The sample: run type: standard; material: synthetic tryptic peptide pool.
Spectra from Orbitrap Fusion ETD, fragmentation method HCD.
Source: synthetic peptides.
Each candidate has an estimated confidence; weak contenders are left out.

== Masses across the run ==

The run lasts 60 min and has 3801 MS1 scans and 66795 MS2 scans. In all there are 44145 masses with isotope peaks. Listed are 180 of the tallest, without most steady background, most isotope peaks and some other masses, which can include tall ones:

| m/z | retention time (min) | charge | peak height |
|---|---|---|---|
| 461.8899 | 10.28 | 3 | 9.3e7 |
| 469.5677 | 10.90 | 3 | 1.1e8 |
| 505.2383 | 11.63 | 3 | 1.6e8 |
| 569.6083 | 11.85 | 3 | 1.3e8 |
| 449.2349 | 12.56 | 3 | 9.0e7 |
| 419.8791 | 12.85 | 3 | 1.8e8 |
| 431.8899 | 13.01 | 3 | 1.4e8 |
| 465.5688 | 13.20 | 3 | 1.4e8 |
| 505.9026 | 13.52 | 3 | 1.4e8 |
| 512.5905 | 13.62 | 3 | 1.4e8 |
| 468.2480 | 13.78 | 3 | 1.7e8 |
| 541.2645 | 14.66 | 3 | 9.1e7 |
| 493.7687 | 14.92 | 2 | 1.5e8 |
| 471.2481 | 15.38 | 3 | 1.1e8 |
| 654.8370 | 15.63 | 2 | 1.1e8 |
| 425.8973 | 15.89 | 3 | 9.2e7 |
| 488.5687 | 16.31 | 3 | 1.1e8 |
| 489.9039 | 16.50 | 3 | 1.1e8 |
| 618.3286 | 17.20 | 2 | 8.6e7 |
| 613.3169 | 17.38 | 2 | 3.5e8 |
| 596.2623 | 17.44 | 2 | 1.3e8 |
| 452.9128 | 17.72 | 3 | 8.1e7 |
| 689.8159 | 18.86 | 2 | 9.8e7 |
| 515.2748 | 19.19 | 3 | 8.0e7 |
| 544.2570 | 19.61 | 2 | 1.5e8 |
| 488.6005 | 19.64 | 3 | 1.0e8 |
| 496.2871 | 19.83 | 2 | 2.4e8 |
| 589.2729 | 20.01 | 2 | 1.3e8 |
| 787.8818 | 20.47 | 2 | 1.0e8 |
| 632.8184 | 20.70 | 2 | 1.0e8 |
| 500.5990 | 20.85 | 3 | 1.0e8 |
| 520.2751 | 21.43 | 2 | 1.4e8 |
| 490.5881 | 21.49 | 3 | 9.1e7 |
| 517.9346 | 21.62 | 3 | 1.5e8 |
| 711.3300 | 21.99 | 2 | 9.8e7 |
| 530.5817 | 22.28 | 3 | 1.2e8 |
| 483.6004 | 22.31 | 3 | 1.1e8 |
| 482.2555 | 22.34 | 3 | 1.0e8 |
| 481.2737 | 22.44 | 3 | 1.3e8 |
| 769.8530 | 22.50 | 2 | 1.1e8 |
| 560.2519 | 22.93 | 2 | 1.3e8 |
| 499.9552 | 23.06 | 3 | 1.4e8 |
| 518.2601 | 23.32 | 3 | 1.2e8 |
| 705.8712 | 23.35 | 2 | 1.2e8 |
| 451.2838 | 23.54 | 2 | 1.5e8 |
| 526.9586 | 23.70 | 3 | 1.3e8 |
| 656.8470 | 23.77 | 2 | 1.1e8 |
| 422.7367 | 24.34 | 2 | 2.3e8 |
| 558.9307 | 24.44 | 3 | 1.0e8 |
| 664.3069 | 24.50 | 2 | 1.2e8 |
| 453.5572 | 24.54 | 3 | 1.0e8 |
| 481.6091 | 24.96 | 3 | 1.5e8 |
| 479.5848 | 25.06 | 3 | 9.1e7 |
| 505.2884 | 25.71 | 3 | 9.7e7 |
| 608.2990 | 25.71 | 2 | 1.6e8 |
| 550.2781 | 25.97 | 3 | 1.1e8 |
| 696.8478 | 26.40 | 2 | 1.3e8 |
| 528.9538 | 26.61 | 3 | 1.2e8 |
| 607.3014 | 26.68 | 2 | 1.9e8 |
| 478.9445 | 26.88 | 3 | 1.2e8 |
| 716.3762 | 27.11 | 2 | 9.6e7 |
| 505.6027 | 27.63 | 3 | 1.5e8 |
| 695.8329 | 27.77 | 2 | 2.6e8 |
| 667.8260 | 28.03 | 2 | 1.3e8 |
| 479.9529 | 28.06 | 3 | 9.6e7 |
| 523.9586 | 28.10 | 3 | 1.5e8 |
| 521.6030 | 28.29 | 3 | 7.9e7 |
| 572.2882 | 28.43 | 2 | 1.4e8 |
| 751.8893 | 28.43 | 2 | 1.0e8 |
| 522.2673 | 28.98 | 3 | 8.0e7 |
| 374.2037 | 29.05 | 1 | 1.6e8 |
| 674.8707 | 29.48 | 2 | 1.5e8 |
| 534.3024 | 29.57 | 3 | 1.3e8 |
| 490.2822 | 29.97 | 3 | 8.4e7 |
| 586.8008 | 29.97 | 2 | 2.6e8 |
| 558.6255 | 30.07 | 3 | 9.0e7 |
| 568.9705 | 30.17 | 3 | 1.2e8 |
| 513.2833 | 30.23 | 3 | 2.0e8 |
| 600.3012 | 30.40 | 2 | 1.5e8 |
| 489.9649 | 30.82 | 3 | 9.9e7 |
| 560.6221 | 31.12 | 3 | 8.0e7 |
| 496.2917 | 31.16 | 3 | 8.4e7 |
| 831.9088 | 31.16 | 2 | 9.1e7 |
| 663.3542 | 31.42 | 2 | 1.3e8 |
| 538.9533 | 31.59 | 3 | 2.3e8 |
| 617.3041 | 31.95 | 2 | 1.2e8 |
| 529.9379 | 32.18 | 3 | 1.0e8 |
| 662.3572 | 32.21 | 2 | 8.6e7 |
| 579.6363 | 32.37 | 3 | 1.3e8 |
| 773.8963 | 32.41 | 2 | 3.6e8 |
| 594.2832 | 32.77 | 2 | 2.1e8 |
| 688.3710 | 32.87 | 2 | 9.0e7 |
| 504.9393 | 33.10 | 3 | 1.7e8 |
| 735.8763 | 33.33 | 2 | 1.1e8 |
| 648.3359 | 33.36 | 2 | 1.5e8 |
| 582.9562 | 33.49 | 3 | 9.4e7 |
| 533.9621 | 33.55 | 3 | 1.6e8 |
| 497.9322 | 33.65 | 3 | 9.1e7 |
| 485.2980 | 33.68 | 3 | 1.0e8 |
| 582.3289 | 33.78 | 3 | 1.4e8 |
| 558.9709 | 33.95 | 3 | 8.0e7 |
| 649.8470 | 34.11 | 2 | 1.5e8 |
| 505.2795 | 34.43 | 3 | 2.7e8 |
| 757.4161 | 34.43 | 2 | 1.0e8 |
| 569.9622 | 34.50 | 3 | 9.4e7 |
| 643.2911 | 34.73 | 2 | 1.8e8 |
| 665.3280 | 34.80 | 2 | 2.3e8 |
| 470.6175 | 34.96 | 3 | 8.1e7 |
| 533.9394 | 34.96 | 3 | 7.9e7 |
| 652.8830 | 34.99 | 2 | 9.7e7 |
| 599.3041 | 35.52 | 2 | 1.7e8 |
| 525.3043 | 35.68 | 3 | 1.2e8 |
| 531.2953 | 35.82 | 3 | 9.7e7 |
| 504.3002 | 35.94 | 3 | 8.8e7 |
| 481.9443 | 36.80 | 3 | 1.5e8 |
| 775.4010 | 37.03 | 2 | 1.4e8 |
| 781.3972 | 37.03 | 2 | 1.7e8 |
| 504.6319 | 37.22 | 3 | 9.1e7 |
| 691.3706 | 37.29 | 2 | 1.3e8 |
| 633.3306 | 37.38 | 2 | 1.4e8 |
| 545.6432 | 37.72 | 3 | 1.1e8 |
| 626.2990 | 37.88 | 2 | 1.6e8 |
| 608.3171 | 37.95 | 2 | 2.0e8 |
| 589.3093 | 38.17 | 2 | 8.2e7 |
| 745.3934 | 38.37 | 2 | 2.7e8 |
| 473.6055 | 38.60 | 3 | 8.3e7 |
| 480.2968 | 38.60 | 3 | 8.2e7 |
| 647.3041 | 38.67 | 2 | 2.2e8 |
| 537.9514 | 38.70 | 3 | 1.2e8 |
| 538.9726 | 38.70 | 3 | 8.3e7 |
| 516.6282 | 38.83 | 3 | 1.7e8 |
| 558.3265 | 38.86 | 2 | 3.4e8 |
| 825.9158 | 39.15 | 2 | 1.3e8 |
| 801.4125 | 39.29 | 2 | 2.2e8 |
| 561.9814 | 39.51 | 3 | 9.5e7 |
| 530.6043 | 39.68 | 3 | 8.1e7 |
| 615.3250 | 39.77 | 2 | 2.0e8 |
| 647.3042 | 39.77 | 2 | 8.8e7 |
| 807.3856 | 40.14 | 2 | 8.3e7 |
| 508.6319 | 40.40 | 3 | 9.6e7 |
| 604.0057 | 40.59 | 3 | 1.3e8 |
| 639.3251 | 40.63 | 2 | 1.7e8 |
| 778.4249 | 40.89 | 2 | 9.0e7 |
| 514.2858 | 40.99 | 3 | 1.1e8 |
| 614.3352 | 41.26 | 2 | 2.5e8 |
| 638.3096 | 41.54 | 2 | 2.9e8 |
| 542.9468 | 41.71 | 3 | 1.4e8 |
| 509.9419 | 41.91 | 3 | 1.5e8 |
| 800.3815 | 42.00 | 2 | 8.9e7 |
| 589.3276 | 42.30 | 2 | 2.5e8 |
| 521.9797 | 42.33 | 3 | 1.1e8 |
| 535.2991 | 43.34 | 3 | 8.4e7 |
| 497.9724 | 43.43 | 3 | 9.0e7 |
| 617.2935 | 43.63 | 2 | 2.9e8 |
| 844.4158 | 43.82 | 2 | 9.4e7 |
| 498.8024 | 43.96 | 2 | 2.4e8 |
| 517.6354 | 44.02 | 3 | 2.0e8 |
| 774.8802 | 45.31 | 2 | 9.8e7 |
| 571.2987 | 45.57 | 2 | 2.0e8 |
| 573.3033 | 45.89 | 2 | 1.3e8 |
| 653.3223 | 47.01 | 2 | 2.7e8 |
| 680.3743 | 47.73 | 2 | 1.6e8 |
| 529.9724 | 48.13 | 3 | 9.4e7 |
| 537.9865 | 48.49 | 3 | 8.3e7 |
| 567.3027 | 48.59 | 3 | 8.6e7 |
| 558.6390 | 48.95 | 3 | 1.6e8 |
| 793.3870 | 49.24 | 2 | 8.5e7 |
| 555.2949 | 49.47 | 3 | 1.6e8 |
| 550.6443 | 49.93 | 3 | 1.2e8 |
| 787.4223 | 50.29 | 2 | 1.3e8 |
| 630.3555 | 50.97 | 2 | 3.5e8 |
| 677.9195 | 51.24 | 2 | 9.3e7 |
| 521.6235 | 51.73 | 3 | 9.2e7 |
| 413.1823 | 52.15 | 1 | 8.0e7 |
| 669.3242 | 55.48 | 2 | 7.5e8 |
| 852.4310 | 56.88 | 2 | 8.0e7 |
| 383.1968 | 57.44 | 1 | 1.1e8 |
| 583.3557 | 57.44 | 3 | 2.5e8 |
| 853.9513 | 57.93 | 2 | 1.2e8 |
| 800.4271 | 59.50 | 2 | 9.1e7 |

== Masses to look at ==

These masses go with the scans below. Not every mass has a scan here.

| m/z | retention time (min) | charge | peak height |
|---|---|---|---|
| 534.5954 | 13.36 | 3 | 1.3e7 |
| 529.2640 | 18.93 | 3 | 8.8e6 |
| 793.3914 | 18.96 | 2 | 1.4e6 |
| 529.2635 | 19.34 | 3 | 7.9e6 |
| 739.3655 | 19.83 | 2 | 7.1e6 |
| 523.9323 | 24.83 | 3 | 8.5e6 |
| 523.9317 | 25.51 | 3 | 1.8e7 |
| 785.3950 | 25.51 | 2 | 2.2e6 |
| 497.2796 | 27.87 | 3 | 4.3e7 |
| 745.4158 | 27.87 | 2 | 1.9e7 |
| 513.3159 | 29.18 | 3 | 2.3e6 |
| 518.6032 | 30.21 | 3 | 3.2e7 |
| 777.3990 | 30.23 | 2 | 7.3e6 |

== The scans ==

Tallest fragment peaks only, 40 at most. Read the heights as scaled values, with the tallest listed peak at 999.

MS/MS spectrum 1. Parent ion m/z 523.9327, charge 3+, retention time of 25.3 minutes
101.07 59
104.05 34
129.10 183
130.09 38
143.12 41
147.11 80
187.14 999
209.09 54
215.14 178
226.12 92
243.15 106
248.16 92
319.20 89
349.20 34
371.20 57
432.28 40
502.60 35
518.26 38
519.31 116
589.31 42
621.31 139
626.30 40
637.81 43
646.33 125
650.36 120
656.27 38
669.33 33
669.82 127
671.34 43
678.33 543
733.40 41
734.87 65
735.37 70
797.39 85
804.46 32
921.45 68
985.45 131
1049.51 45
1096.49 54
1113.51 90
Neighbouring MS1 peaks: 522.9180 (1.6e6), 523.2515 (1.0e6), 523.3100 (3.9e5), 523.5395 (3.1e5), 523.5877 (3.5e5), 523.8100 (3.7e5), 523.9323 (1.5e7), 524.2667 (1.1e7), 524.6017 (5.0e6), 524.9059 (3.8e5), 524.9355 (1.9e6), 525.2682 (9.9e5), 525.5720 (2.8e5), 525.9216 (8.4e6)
Peak labels: 147.11 [y(1)] | 248.16 [y(2)] | 319.20 [y(3)] | 432.28 [y(4)] | 519.31 [y(5)] | 650.36 [y(6)] | 797.39 [y(7)] | 985.45 [y(9)] | 1113.51 [y(10)] | 621.31 [y(11)²⁺] | 678.33 [y(12)²⁺] | 734.87 [y(13)²⁺] | 215.14 [b(2)] | 626.30 [b(11)²⁺] | 129.10 [y(1)-H2O] | 130.09 [y(1)-NH3] | 733.40 [y(7)-CH4SO] | 921.45 [y(9)-CH4SO] | 1049.51 [y(10)-CH4SO] | 1096.49 [y(10)-NH3] | 589.31 [y(11)-CH4SO²⁺] | 646.33 [y(12)-CH4SO²⁺] | 669.33 [y(12)-H2O²⁺] | 669.82 [y(12)-NH3²⁺] | 187.14 [a(2)] | 502.60 [precursor-CH4SO³⁺] | 518.26 [precursor-NH3³⁺] | 243.15 [NK internal] | 371.20 [NKQ internal] | 101.07 [immonium Q] | 104.05 [immonium M] | 735.37 [y(13)²⁺ M+1]
Candidate: TLNKQGMM[Oxidation]MSIATK
Est. probability: 0.90

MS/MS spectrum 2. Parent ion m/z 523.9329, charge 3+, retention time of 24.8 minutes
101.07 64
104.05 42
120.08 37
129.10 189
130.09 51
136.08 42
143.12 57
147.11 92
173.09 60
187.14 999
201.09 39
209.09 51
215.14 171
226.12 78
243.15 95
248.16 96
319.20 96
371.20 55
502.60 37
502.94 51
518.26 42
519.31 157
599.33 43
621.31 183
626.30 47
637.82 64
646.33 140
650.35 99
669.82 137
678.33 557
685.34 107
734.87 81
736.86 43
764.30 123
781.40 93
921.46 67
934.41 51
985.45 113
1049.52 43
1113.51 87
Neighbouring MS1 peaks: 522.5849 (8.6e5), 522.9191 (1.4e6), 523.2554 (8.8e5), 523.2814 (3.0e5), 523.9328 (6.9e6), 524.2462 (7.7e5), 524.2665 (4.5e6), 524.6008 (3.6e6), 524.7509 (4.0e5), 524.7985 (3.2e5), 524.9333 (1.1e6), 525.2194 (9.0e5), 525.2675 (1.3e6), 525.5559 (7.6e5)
The same precursor as scan 1. A modification may sit on another residue here, which would move the fragments between the two sites. Recurring here: that scan's y(3), y(5), y(6), y(9), y(10), y(11)²⁺, y(12)²⁺ and y(13)²⁺.
Peak labels: 147.11 [y(1)] | 248.16 [y(2)] | 319.20 [y(3)] | 519.31 [y(5)] | 650.35 [y(6)] | 781.40 [y(7)] | 985.45 [y(9)] | 1113.51 [y(10)] | 621.31 [y(11)²⁺] | 678.33 [y(12)²⁺] | 734.87 [y(13)²⁺] | 215.14 [b(2)] | 626.30 [b(11)²⁺] | 129.10 [y(1)-H2O] | 130.09 [y(1)-NH3] | 921.46 [y(9)-CH4SO] | 1049.52 [y(10)-CH4SO] | 646.33 [y(12)-CH4SO²⁺] | 669.82 [y(12)-NH3²⁺] | 187.14 [a(2)] | 502.60 [precursor-CH4SO³⁺] | 518.26 [precursor-NH3³⁺] | 173.09 [AT internal] | 243.15 [NK internal] | 371.20 [NKQ internal] | 101.07 [immonium Q] | 104.05 [immonium M] | 502.94 [precursor-CH4SO³⁺ M+1]
Candidate: TLNKQGM[Oxidation]MMSIATK
Est. probability: 0.85
Next best: TLNKQGMM[Oxidation]MSIATK [0.15]

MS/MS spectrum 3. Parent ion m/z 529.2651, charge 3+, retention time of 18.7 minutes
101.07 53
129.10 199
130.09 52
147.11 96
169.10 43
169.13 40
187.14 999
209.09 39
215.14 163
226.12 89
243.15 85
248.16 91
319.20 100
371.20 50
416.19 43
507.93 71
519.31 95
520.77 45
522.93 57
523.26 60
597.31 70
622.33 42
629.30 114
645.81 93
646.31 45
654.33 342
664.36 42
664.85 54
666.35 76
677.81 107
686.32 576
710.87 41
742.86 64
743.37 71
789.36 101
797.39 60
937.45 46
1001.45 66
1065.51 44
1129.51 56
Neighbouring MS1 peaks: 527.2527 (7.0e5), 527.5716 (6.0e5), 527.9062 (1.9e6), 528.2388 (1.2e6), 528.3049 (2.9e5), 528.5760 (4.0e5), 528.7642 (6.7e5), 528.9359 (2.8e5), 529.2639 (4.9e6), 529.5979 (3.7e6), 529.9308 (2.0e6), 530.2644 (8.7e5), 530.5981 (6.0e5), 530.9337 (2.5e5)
Against scan 2, this peptide measures about 16.00 Da heavier. Recurring here: scan 2's b(2), y(1), y(2), y(3) and y(5). Shifted by that mass, divided by the ion's charge: scan 2's y(6) to 666.35, y(7) to 797.39, y(9) to 1001.45, y(10) to 1129.51, y(11)²⁺ to 629.30.
Peak labels: 147.11 [y(1)] | 248.16 [y(2)] | 319.20 [y(3)] | 519.31 [y(5)] | 666.35 [y(6)] | 797.39 [y(7)] | 1001.45 [y(9)] | 1129.51 [y(10)] | 629.30 [y(11)²⁺] | 686.32 [y(12)²⁺] | 742.86 [y(13)²⁺] | 215.14 [b(2)] | 129.10 [y(1)-H2O] | 130.09 [y(1)-NH3] | 937.45 [y(9)-CH4SO] | 1065.51 [y(10)-CH4SO] | 597.31 [y(11)-CH4SO²⁺] | 654.33 [y(12)-CH4SO²⁺] | 677.81 [y(12)-NH3²⁺] | 710.87 [y(13)-CH4SO²⁺] | 187.14 [a(2)] | 507.93 [precursor-CH4SO³⁺] | 523.26 [precursor-H2O³⁺] | 243.15 [NK internal] | 371.20 [NKQ internal] | 101.07 [immonium Q] | 743.37 [y(13)²⁺ M+1]
Candidate: TLNKQGM[Oxidation]MM[Oxidation]SIATK
Est. probability: 0.80
Next best: TLNKQGMM[Oxidation]M[Oxidation]SIATK [0.10]; TLNKQGM[Oxidation]M[Oxidation]MSIATK [0.05]

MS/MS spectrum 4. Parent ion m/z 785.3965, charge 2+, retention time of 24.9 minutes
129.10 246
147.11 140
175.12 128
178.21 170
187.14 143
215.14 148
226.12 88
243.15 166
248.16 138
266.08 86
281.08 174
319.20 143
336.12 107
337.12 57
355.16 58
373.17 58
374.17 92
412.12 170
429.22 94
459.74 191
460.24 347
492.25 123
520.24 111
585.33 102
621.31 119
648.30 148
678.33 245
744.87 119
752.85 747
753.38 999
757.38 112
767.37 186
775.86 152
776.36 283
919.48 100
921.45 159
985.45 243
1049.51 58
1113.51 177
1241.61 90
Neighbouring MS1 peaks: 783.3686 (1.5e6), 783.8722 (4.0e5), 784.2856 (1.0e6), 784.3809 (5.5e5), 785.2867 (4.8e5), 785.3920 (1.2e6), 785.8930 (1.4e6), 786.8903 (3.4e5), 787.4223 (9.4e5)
Peak labels: 147.11 [y(1)] | 248.16 [y(2)] | 319.20 [y(3)] | 985.45 [y(9)] | 1113.51 [y(10)] | 1241.61 [y(11)] | 621.31 [y(11)²⁺] | 678.33 [y(12)²⁺] | 215.14 [b(2)] | 585.33 [b(5)] | 129.10 [y(1)-H2O] | 921.45 [y(9)-CH4SO] | 1049.51 [y(10)-CH4SO] | 187.14 [a(2)]
Candidate: TLNKQGMM[Oxidation]MSIATK
Est. probability: 0.35
Next best: TLNKQGMMM[Oxidation]SIATK [0.35]; TLNKQGM[Oxidation]MMSIATK [0.30]

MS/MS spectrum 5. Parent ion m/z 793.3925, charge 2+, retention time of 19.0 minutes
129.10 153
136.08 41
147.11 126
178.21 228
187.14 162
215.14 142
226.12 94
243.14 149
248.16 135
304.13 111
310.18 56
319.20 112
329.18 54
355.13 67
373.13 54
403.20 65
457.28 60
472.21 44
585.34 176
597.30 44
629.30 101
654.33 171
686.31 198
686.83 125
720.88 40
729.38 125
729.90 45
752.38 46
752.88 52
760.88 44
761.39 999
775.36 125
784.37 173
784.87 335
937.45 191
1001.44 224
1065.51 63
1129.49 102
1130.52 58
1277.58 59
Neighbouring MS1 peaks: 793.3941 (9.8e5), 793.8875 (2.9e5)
Peak labels: 147.11 [y(1)] | 248.16 [y(2)] | 319.20 [y(3)] | 1001.44 [y(9)] | 1129.49 [y(10)] | 629.30 [y(11)²⁺] | 215.14 [b(2)] | 329.18 [b(3)] | 457.28 [b(4)] | 585.34 [b(5)] | 129.10 [y(1)-H2O] | 937.45 [y(9)-CH4SO] | 1065.51 [y(10)-CH4SO] | 597.30 [y(11)-CH4SO²⁺] | 187.14 [a(2)] | 761.39 [precursor-CH4SO²⁺] | 784.87 [precursor-NH3²⁺]
Candidate: TLNKQGMM[Oxidation]M[Oxidation]SIATK
Est. probability: 0.35
Next best: TLNKQGM[Oxidation]MM[Oxidation]SIATK [0.30]; TLNKQGM[Oxidation]M[Oxidation]MSIATK [0.30]

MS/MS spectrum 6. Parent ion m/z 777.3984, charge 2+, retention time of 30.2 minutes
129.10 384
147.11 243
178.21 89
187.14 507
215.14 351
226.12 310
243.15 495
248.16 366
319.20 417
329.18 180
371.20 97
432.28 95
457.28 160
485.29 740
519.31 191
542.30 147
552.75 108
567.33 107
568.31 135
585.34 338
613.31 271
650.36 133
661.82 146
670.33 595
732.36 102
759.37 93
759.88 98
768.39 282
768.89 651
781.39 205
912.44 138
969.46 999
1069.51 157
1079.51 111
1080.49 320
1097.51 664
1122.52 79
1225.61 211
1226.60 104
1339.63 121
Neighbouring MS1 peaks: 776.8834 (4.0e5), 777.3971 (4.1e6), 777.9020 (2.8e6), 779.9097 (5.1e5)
Relative to scan 1, the neutral mass is about 15.99 Da lighter. Shared peaks include that scan's b(2), y(1), y(2), y(3), y(4), y(5) and y(6). Moved by the same mass, divided by the ion's charge: scan 1's y(7) to 781.39, y(9) to 969.46, y(10) to 1097.51, y(11)²⁺ to 613.31, y(12)²⁺ to 670.33.
Peak labels: 147.11 [y(1)] | 248.16 [y(2)] | 319.20 [y(3)] | 432.28 [y(4)] | 519.31 [y(5)] | 650.36 [y(6)] | 781.39 [y(7)] | 912.44 [y(8)] | 969.46 [y(9)] | 1097.51 [y(10)] | 1225.61 [y(11)] | 613.31 [y(11)²⁺] | 670.33 [y(12)²⁺] | 215.14 [b(2)] | 329.18 [b(3)] | 457.28 [b(4)] | 585.34 [b(5)] | 1122.52 [b(10)] | 129.10 [y(1)-H2O] | 1079.51 [y(10)-H2O] | 1080.49 [y(10)-NH3] | 661.82 [y(12)-NH3²⁺] | 567.33 [b(5)-H2O] | 568.31 [b(5)-NH3] | 552.75 [b(10)-H2O²⁺] | 187.14 [a(2)] | 768.39 [precursor-H2O²⁺] | 768.89 [precursor-NH3²⁺] | 243.15 [NK internal] | 371.20 [NKQ internal] | 1226.60 [y(11) M+1]
Candidate: TLNKQGMMMSIATK
Est. probability: 0.99

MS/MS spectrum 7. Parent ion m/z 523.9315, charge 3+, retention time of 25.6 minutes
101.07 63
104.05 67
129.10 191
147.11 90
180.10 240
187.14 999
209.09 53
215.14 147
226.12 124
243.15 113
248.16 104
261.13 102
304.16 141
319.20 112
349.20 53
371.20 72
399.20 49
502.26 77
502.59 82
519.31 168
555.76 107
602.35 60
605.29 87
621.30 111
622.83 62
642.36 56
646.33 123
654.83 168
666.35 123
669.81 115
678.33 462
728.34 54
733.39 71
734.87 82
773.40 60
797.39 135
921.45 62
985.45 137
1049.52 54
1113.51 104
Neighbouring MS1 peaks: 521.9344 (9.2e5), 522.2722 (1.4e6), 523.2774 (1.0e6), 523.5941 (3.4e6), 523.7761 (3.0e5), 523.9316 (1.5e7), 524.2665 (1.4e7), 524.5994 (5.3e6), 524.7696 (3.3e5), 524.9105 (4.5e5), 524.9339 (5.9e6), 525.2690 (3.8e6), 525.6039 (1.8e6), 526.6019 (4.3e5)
The same precursor as scan 1 and at about the same time. A modification may sit on another residue here, which would move the fragments between the two sites. Recurring here: that scan's y(3), y(5), y(7), y(9), y(10), y(11)²⁺, y(12)²⁺ and y(13)²⁺.
Peak labels: 147.11 [y(1)] | 248.16 [y(2)] | 319.20 [y(3)] | 519.31 [y(5)] | 666.35 [y(6)] | 797.39 [y(7)] | 399.20 [y(7)²⁺] | 985.45 [y(9)] | 1113.51 [y(10)] | 621.30 [y(11)²⁺] | 678.33 [y(12)²⁺] | 734.87 [y(13)²⁺] | 215.14 [b(2)] | 642.36 [b(6)] | 773.40 [b(7)] | 129.10 [y(1)-H2O] | 602.35 [y(6)-CH4SO] | 733.39 [y(7)-CH4SO] | 921.45 [y(9)-CH4SO] | 1049.52 [y(10)-CH4SO] | 646.33 [y(12)-CH4SO²⁺] | 669.81 [y(12)-NH3²⁺] | 187.14 [a(2)] | 502.59 [precursor-CH4SO³⁺] | 243.15 [NK internal] | 371.20 [NKQ internal] | 101.07 [immonium Q] | 104.05 [immonium M]
Candidate: TLNKQGMMM[Oxidation]SIATK
Est. probability: 0.95

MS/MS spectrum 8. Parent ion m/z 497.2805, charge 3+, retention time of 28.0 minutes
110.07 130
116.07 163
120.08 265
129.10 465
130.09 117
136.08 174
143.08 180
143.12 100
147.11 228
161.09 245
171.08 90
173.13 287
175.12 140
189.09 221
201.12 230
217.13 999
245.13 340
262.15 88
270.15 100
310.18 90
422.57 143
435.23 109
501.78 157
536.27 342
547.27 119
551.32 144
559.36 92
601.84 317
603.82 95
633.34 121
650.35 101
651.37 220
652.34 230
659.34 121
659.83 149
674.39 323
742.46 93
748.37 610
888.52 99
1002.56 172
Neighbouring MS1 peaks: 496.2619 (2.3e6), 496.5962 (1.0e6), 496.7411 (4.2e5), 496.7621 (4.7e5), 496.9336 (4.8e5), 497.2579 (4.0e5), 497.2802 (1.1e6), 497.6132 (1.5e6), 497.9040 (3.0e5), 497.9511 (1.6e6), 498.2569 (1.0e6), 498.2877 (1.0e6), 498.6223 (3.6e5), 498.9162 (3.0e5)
Peak labels: 147.11 [y(1)] | 559.36 [y(5)] | 674.39 [y(6)] | 888.52 [y(8)] | 1002.56 [y(9)] | 501.78 [y(9)²⁺] | 551.32 [y(10)²⁺] | 601.84 [y(11)²⁺] | 651.37 [y(12)²⁺] | 189.09 [b(2)] | 129.10 [y(1)-H2O] | 130.09 [y(1)-NH3] | 171.08 [b(2)-H2O] | 270.15 [b(3)-H2O] | 161.09 [a(2)]
Candidate: STVTVNTIDLGNKK
Est. probability: 0.99

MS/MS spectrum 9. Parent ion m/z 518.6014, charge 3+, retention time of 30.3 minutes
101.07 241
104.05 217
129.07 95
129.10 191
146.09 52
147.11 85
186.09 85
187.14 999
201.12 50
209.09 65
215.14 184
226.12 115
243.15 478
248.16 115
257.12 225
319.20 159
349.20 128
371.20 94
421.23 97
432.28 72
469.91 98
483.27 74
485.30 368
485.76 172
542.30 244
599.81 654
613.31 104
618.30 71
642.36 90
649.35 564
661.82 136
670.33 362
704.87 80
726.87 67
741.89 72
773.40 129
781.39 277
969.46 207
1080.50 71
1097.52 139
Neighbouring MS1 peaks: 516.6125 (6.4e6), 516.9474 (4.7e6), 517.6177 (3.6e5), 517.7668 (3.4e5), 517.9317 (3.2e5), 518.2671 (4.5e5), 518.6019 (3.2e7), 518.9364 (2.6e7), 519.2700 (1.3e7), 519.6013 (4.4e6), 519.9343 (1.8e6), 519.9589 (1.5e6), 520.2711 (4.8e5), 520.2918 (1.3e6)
Same neutral mass as scan 6, at another charge and at about the same time. The peaks in common include that scan's y(2), y(3), y(4), y(7), y(9), y(10), y(11)²⁺ and y(12)²⁺.
Peak labels: 147.11 [y(1)] | 248.16 [y(2)] | 319.20 [y(3)] | 432.28 [y(4)] | 781.39 [y(7)] | 969.46 [y(9)] | 1097.52 [y(10)] | 613.31 [y(11)²⁺] | 670.33 [y(12)²⁺] | 726.87 [y(13)²⁺] | 215.14 [b(2)] | 642.36 [b(6)] | 773.40 [b(7)] | 618.30 [b(11)²⁺] | 129.10 [y(1)-H2O] | 1080.50 [y(10)-NH3] | 661.82 [y(12)-NH3²⁺] | 187.14 [a(2)] | 186.09 [QG internal] | 201.12 [SI internal] | 371.20 [NKQ internal] | 101.07 [immonium Q] | 104.05 [immonium M]
Candidate: TLNKQGMMMSIATK
Est. probability: 0.99

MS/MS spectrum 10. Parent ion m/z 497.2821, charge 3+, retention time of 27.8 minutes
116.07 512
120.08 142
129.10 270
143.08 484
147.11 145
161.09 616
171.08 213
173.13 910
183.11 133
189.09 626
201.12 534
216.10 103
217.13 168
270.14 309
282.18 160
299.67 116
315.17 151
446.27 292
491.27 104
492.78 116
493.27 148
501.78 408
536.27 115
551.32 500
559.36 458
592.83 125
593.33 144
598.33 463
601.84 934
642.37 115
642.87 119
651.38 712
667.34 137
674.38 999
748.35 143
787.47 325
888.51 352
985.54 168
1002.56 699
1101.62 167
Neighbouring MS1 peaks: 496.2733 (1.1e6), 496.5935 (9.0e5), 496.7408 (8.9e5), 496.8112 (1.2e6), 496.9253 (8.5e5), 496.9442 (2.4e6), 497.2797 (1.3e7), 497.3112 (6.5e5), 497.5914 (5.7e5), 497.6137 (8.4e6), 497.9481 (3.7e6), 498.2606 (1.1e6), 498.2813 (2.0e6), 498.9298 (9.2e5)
The same precursor as scan 8 and at about the same time. The peaks in common include scan 8's y(5), y(6), y(8), y(9), y(9)²⁺, y(10)²⁺, y(11)²⁺ and y(12)²⁺.
Peak labels: 147.11 [y(1)] | 446.27 [y(4)] | 559.36 [y(5)] | 674.38 [y(6)] | 787.47 [y(7)] | 888.51 [y(8)] | 1002.56 [y(9)] | 501.78 [y(9)²⁺] | 1101.62 [y(10)] | 551.32 [y(10)²⁺] | 601.84 [y(11)²⁺] | 651.38 [y(12)²⁺] | 189.09 [b(2)] | 129.10 [y(1)-H2O] | 985.54 [y(9)-NH3] | 492.78 [y(9)-H2O²⁺] | 493.27 [y(9)-NH3²⁺] | 592.83 [y(11)-H2O²⁺] | 593.33 [y(11)-NH3²⁺] | 642.37 [y(12)-H2O²⁺] | 642.87 [y(12)-NH3²⁺] | 171.08 [b(2)-H2O] | 270.14 [b(3)-H2O] | 161.09 [a(2)] | 491.27 [precursor-H2O³⁺] | 173.13 [TV-CO internal] | 183.11 [TV-H2O internal] | 201.12 [TV internal] | 216.10 [NT internal] | 315.17 [TVN internal]
Candidate: STVTVNTIDLGNKK
Est. probability: 0.90

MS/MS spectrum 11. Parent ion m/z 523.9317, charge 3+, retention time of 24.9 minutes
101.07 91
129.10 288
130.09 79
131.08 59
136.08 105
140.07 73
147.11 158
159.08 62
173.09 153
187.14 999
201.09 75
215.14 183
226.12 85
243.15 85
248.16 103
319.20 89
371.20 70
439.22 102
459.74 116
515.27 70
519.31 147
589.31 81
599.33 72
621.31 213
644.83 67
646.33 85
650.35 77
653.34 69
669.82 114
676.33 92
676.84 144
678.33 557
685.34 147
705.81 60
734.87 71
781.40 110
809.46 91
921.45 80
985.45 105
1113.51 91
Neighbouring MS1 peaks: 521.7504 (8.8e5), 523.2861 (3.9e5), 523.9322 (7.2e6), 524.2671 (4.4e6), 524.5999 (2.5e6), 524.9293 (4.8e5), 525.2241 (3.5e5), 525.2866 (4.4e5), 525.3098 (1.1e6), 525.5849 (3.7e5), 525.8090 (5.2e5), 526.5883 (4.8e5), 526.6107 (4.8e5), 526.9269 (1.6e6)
Same precursor as scan 7. A modification may sit on another residue here, which would move the fragments between the two sites. The peaks in common include that scan's y(2), y(3), y(5), y(9), y(10), y(11)²⁺, y(12)²⁺ and y(13)²⁺.
Peak labels: 147.11 [y(1)] | 248.16 [y(2)] | 319.20 [y(3)] | 519.31 [y(5)] | 650.35 [y(6)] | 781.40 [y(7)] | 985.45 [y(9)] | 1113.51 [y(10)] | 621.31 [y(11)²⁺] | 678.33 [y(12)²⁺] | 734.87 [y(13)²⁺] | 215.14 [b(2)] | 129.10 [y(1)-H2O] | 130.09 [y(1)-NH3] | 921.45 [y(9)-CH4SO] | 589.31 [y(11)-CH4SO²⁺] | 646.33 [y(12)-CH4SO²⁺] | 669.82 [y(12)-NH3²⁺] | 187.14 [a(2)] | 173.09 [AT internal] | 243.15 [NK internal] | 371.20 [NKQ internal] | 101.07 [immonium Q]
Candidate: TLNKQGM[Oxidation]MMSIATK
Est. probability: 0.85
Next best: TLNKQGMM[Oxidation]MSIATK [0.15]

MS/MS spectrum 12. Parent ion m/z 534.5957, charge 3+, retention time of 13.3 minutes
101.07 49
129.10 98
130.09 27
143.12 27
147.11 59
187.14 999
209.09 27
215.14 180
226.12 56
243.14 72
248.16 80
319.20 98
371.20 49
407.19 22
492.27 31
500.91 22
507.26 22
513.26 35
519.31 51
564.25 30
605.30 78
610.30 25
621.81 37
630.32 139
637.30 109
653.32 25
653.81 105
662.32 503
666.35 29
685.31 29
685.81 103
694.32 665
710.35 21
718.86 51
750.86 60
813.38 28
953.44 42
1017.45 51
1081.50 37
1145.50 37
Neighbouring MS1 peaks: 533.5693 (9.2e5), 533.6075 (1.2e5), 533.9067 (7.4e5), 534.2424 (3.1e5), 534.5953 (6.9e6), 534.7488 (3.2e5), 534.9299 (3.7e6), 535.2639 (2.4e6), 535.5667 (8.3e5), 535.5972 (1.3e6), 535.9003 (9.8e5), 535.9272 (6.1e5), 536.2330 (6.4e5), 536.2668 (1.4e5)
Peak labels: 147.11 [y(1)] | 248.16 [y(2)] | 319.20 [y(3)] | 519.31 [y(5)] | 813.38 [y(7)] | 407.19 [y(7)²⁺] | 1017.45 [y(9)] | 1145.50 [y(10)] | 637.30 [y(11)²⁺] | 694.32 [y(12)²⁺] | 750.86 [y(13)²⁺] | 500.91 [y(13)³⁺] | 215.14 [b(2)] | 129.10 [y(1)-H2O] | 130.09 [y(1)-NH3] | 953.44 [y(9)-CH4SO] | 1081.50 [y(10)-CH4SO] | 564.25 [y(10)-H2O²⁺] | 605.30 [y(11)-CH4SO²⁺] | 662.32 [y(12)-CH4SO²⁺] | 685.81 [y(12)-NH3²⁺] | 718.86 [y(13)-CH4SO²⁺] | 187.14 [a(2)] | 513.26 [precursor-CH4SO³⁺] | 243.14 [NK internal] | 371.20 [NKQ internal] | 101.07 [immonium Q]
Candidate: TLNKQGM[Oxidation]MM[Dioxidation]SIATK
Est. probability: 0.35
Next best: TLNKQGM[Oxidation]M[Dioxidation]MSIATK [0.30]; TLNKQGMM[Dioxidation]M[Oxidation]SIATK [0.20]

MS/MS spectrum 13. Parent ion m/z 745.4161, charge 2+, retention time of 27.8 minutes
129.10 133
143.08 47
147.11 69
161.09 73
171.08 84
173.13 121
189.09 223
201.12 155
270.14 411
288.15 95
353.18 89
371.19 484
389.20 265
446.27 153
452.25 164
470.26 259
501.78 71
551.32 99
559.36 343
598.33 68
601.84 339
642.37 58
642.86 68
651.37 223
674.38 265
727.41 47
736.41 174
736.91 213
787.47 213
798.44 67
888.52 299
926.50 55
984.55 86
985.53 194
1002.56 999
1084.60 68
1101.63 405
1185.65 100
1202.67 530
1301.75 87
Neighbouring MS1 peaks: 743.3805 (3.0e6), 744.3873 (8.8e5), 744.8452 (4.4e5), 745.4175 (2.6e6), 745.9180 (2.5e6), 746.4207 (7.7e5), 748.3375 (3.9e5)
The same neutral mass as scan 8, at another charge and at about the same time. Recurring here: that scan's y(5), y(6), y(8), y(9), y(9)²⁺, y(10)²⁺, y(11)²⁺ and y(12)²⁺.
Peak labels: 147.11 [y(1)] | 446.27 [y(4)] | 559.36 [y(5)] | 674.38 [y(6)] | 787.47 [y(7)] | 888.52 [y(8)] | 1002.56 [y(9)] | 501.78 [y(9)²⁺] | 1101.63 [y(10)] | 551.32 [y(10)²⁺] | 1202.67 [y(11)] | 601.84 [y(11)²⁺] | 1301.75 [y(12)] | 651.37 [y(12)²⁺] | 189.09 [b(2)] | 288.15 [b(3)] | 389.20 [b(4)] | 129.10 [y(1)-H2O] | 984.55 [y(9)-H2O] | 985.53 [y(9)-NH3] | 1084.60 [y(10)-NH3] | 1185.65 [y(11)-NH3] | 642.37 [y(12)-H2O²⁺] | 642.86 [y(12)-NH3²⁺] | 171.08 [b(2)-H2O] | 270.14 [b(3)-H2O] | 371.19 [b(4)-H2O] | 470.26 [b(5)-H2O] | 798.44 [b(8)-H2O] | 161.09 [a(2)] | 736.41 [precursor-H2O²⁺] | 736.91 [precursor-NH3²⁺] | 173.13 [TV-CO internal] | 201.12 [TV internal]
Candidate: STVTVNTIDLGNKK
Est. probability: 0.99

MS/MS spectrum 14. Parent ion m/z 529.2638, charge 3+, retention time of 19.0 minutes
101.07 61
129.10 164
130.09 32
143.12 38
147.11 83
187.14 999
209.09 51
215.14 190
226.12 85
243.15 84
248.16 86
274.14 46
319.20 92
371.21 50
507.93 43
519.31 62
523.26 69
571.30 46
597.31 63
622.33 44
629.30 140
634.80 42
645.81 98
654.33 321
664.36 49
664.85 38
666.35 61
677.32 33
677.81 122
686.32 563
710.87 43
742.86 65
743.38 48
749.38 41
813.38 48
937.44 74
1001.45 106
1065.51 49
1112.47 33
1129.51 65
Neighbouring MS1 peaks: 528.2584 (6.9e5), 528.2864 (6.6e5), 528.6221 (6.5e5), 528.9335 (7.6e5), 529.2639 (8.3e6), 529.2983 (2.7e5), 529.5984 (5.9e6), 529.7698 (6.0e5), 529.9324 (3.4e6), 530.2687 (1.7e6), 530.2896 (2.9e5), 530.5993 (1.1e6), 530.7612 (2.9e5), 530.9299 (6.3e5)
Compared with scan 2, this peptide measures about 15.99 Da heavier. The peaks in common include scan 2's b(2), y(1), y(2), y(3) and y(5). Moved by the same mass, divided by the ion's charge: that scan's y(6) to 666.35, y(9) to 1001.45, y(10) to 1129.51, y(11)²⁺ to 629.30, y(12)²⁺ to 686.32.
Peak labels: 147.11 [y(1)] | 248.16 [y(2)] | 319.20 [y(3)] | 519.31 [y(5)] | 666.35 [y(6)] | 813.38 [y(7)] | 1001.45 [y(9)] | 1129.51 [y(10)] | 629.30 [y(11)²⁺] | 686.32 [y(12)²⁺] | 742.86 [y(13)²⁺] | 215.14 [b(2)] | 129.10 [y(1)-H2O] | 130.09 [y(1)-NH3] | 749.38 [y(7)-CH4SO] | 937.44 [y(9)-CH4SO] | 1065.51 [y(10)-CH4SO] | 1112.47 [y(10)-NH3] | 597.31 [y(11)-CH4SO²⁺] | 654.33 [y(12)-CH4SO²⁺] | 677.32 [y(12)-H2O²⁺] | 677.81 [y(12)-NH3²⁺] | 710.87 [y(13)-CH4SO²⁺] | 187.14 [a(2)] | 507.93 [precursor-CH4SO³⁺] | 523.26 [precursor-H2O³⁺] | 243.15 [NK internal] | 371.21 [NKQ internal] | 101.07 [immonium Q]
Candidate: TLNKQGMM[Oxidation]M[Oxidation]SIATK
Est. probability: 0.90
Next best: TLNKQGM[Oxidation]MM[Oxidation]SIATK [0.10]

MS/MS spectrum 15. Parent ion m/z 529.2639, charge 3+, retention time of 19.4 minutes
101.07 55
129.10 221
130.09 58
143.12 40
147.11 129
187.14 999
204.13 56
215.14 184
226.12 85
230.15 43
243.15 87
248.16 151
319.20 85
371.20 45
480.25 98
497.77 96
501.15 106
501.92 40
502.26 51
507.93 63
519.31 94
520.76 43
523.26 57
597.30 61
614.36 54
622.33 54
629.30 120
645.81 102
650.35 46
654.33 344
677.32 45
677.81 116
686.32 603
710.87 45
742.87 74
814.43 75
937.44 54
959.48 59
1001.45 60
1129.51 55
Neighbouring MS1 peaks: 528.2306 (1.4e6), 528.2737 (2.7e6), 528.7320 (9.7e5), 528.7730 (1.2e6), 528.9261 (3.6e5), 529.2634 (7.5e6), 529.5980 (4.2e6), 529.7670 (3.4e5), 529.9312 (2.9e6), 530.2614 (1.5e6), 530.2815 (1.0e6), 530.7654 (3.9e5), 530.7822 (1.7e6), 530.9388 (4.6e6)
The same precursor as scan 14 and at about the same time. A modification may sit on another residue here, which would move the fragments between the two sites. Shared peaks include scan 14's y(2), y(3), y(5), y(9), y(10), y(11)²⁺, y(12)²⁺ and y(13)²⁺.
Peak labels: 147.11 [y(1)] | 248.16 [y(2)] | 319.20 [y(3)] | 519.31 [y(5)] | 650.35 [y(6)] | 1001.45 [y(9)] | 1129.51 [y(10)] | 629.30 [y(11)²⁺] | 686.32 [y(12)²⁺] | 742.87 [y(13)²⁺] | 215.14 [b(2)] | 129.10 [y(1)-H2O] | 130.09 [y(1)-NH3] | 230.15 [y(2)-H2O] | 937.44 [y(9)-CH4SO] | 597.30 [y(11)-CH4SO²⁺] | 654.33 [y(12)-CH4SO²⁺] | 677.32 [y(12)-H2O²⁺] | 677.81 [y(12)-NH3²⁺] | 710.87 [y(13)-CH4SO²⁺] | 187.14 [a(2)] | 507.93 [precursor-CH4SO³⁺] | 523.26 [precursor-H2O³⁺] | 243.15 [NK internal] | 371.20 [NKQ internal] | 101.07 [immonium Q]
Candidate: TLNKQGM[Oxidation]M[Oxidation]MSIATK
Est. probability: 0.80
Next best: TLNKQGMM[Oxidation]M[Oxidation]SIATK [0.10]; TLNKQGM[Oxidation]MM[Oxidation]SIATK [0.05]

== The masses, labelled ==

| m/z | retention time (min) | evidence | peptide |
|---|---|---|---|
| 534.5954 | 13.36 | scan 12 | TLNKQGM[Oxidation]MM[Dioxidation]SIATK (site uncertain) |
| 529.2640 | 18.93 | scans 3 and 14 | TLNKQGMM[Oxidation]M[Oxidation]SIATK (site uncertain) |
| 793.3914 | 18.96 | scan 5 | TLNKQGMM[Oxidation]M[Oxidation]SIATK (site uncertain) |
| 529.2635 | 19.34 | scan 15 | TLNKQGM[Oxidation]M[Oxidation]MSIATK (site uncertain) |
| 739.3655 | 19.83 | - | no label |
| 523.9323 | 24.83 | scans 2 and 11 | TLNKQGM[Oxidation]MMSIATK (site uncertain) |
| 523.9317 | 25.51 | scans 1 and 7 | TLNKQGMMM[Oxidation]SIATK |
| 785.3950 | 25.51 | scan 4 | TLNKQGMM[Oxidation]MSIATK (site uncertain) |
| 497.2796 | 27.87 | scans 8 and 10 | STVTVNTIDLGNKK |
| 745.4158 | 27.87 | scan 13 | STVTVNTIDLGNKK |
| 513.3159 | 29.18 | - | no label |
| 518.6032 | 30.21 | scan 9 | TLNKQGMMMSIATK |
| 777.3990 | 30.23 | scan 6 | TLNKQGMMMSIATK |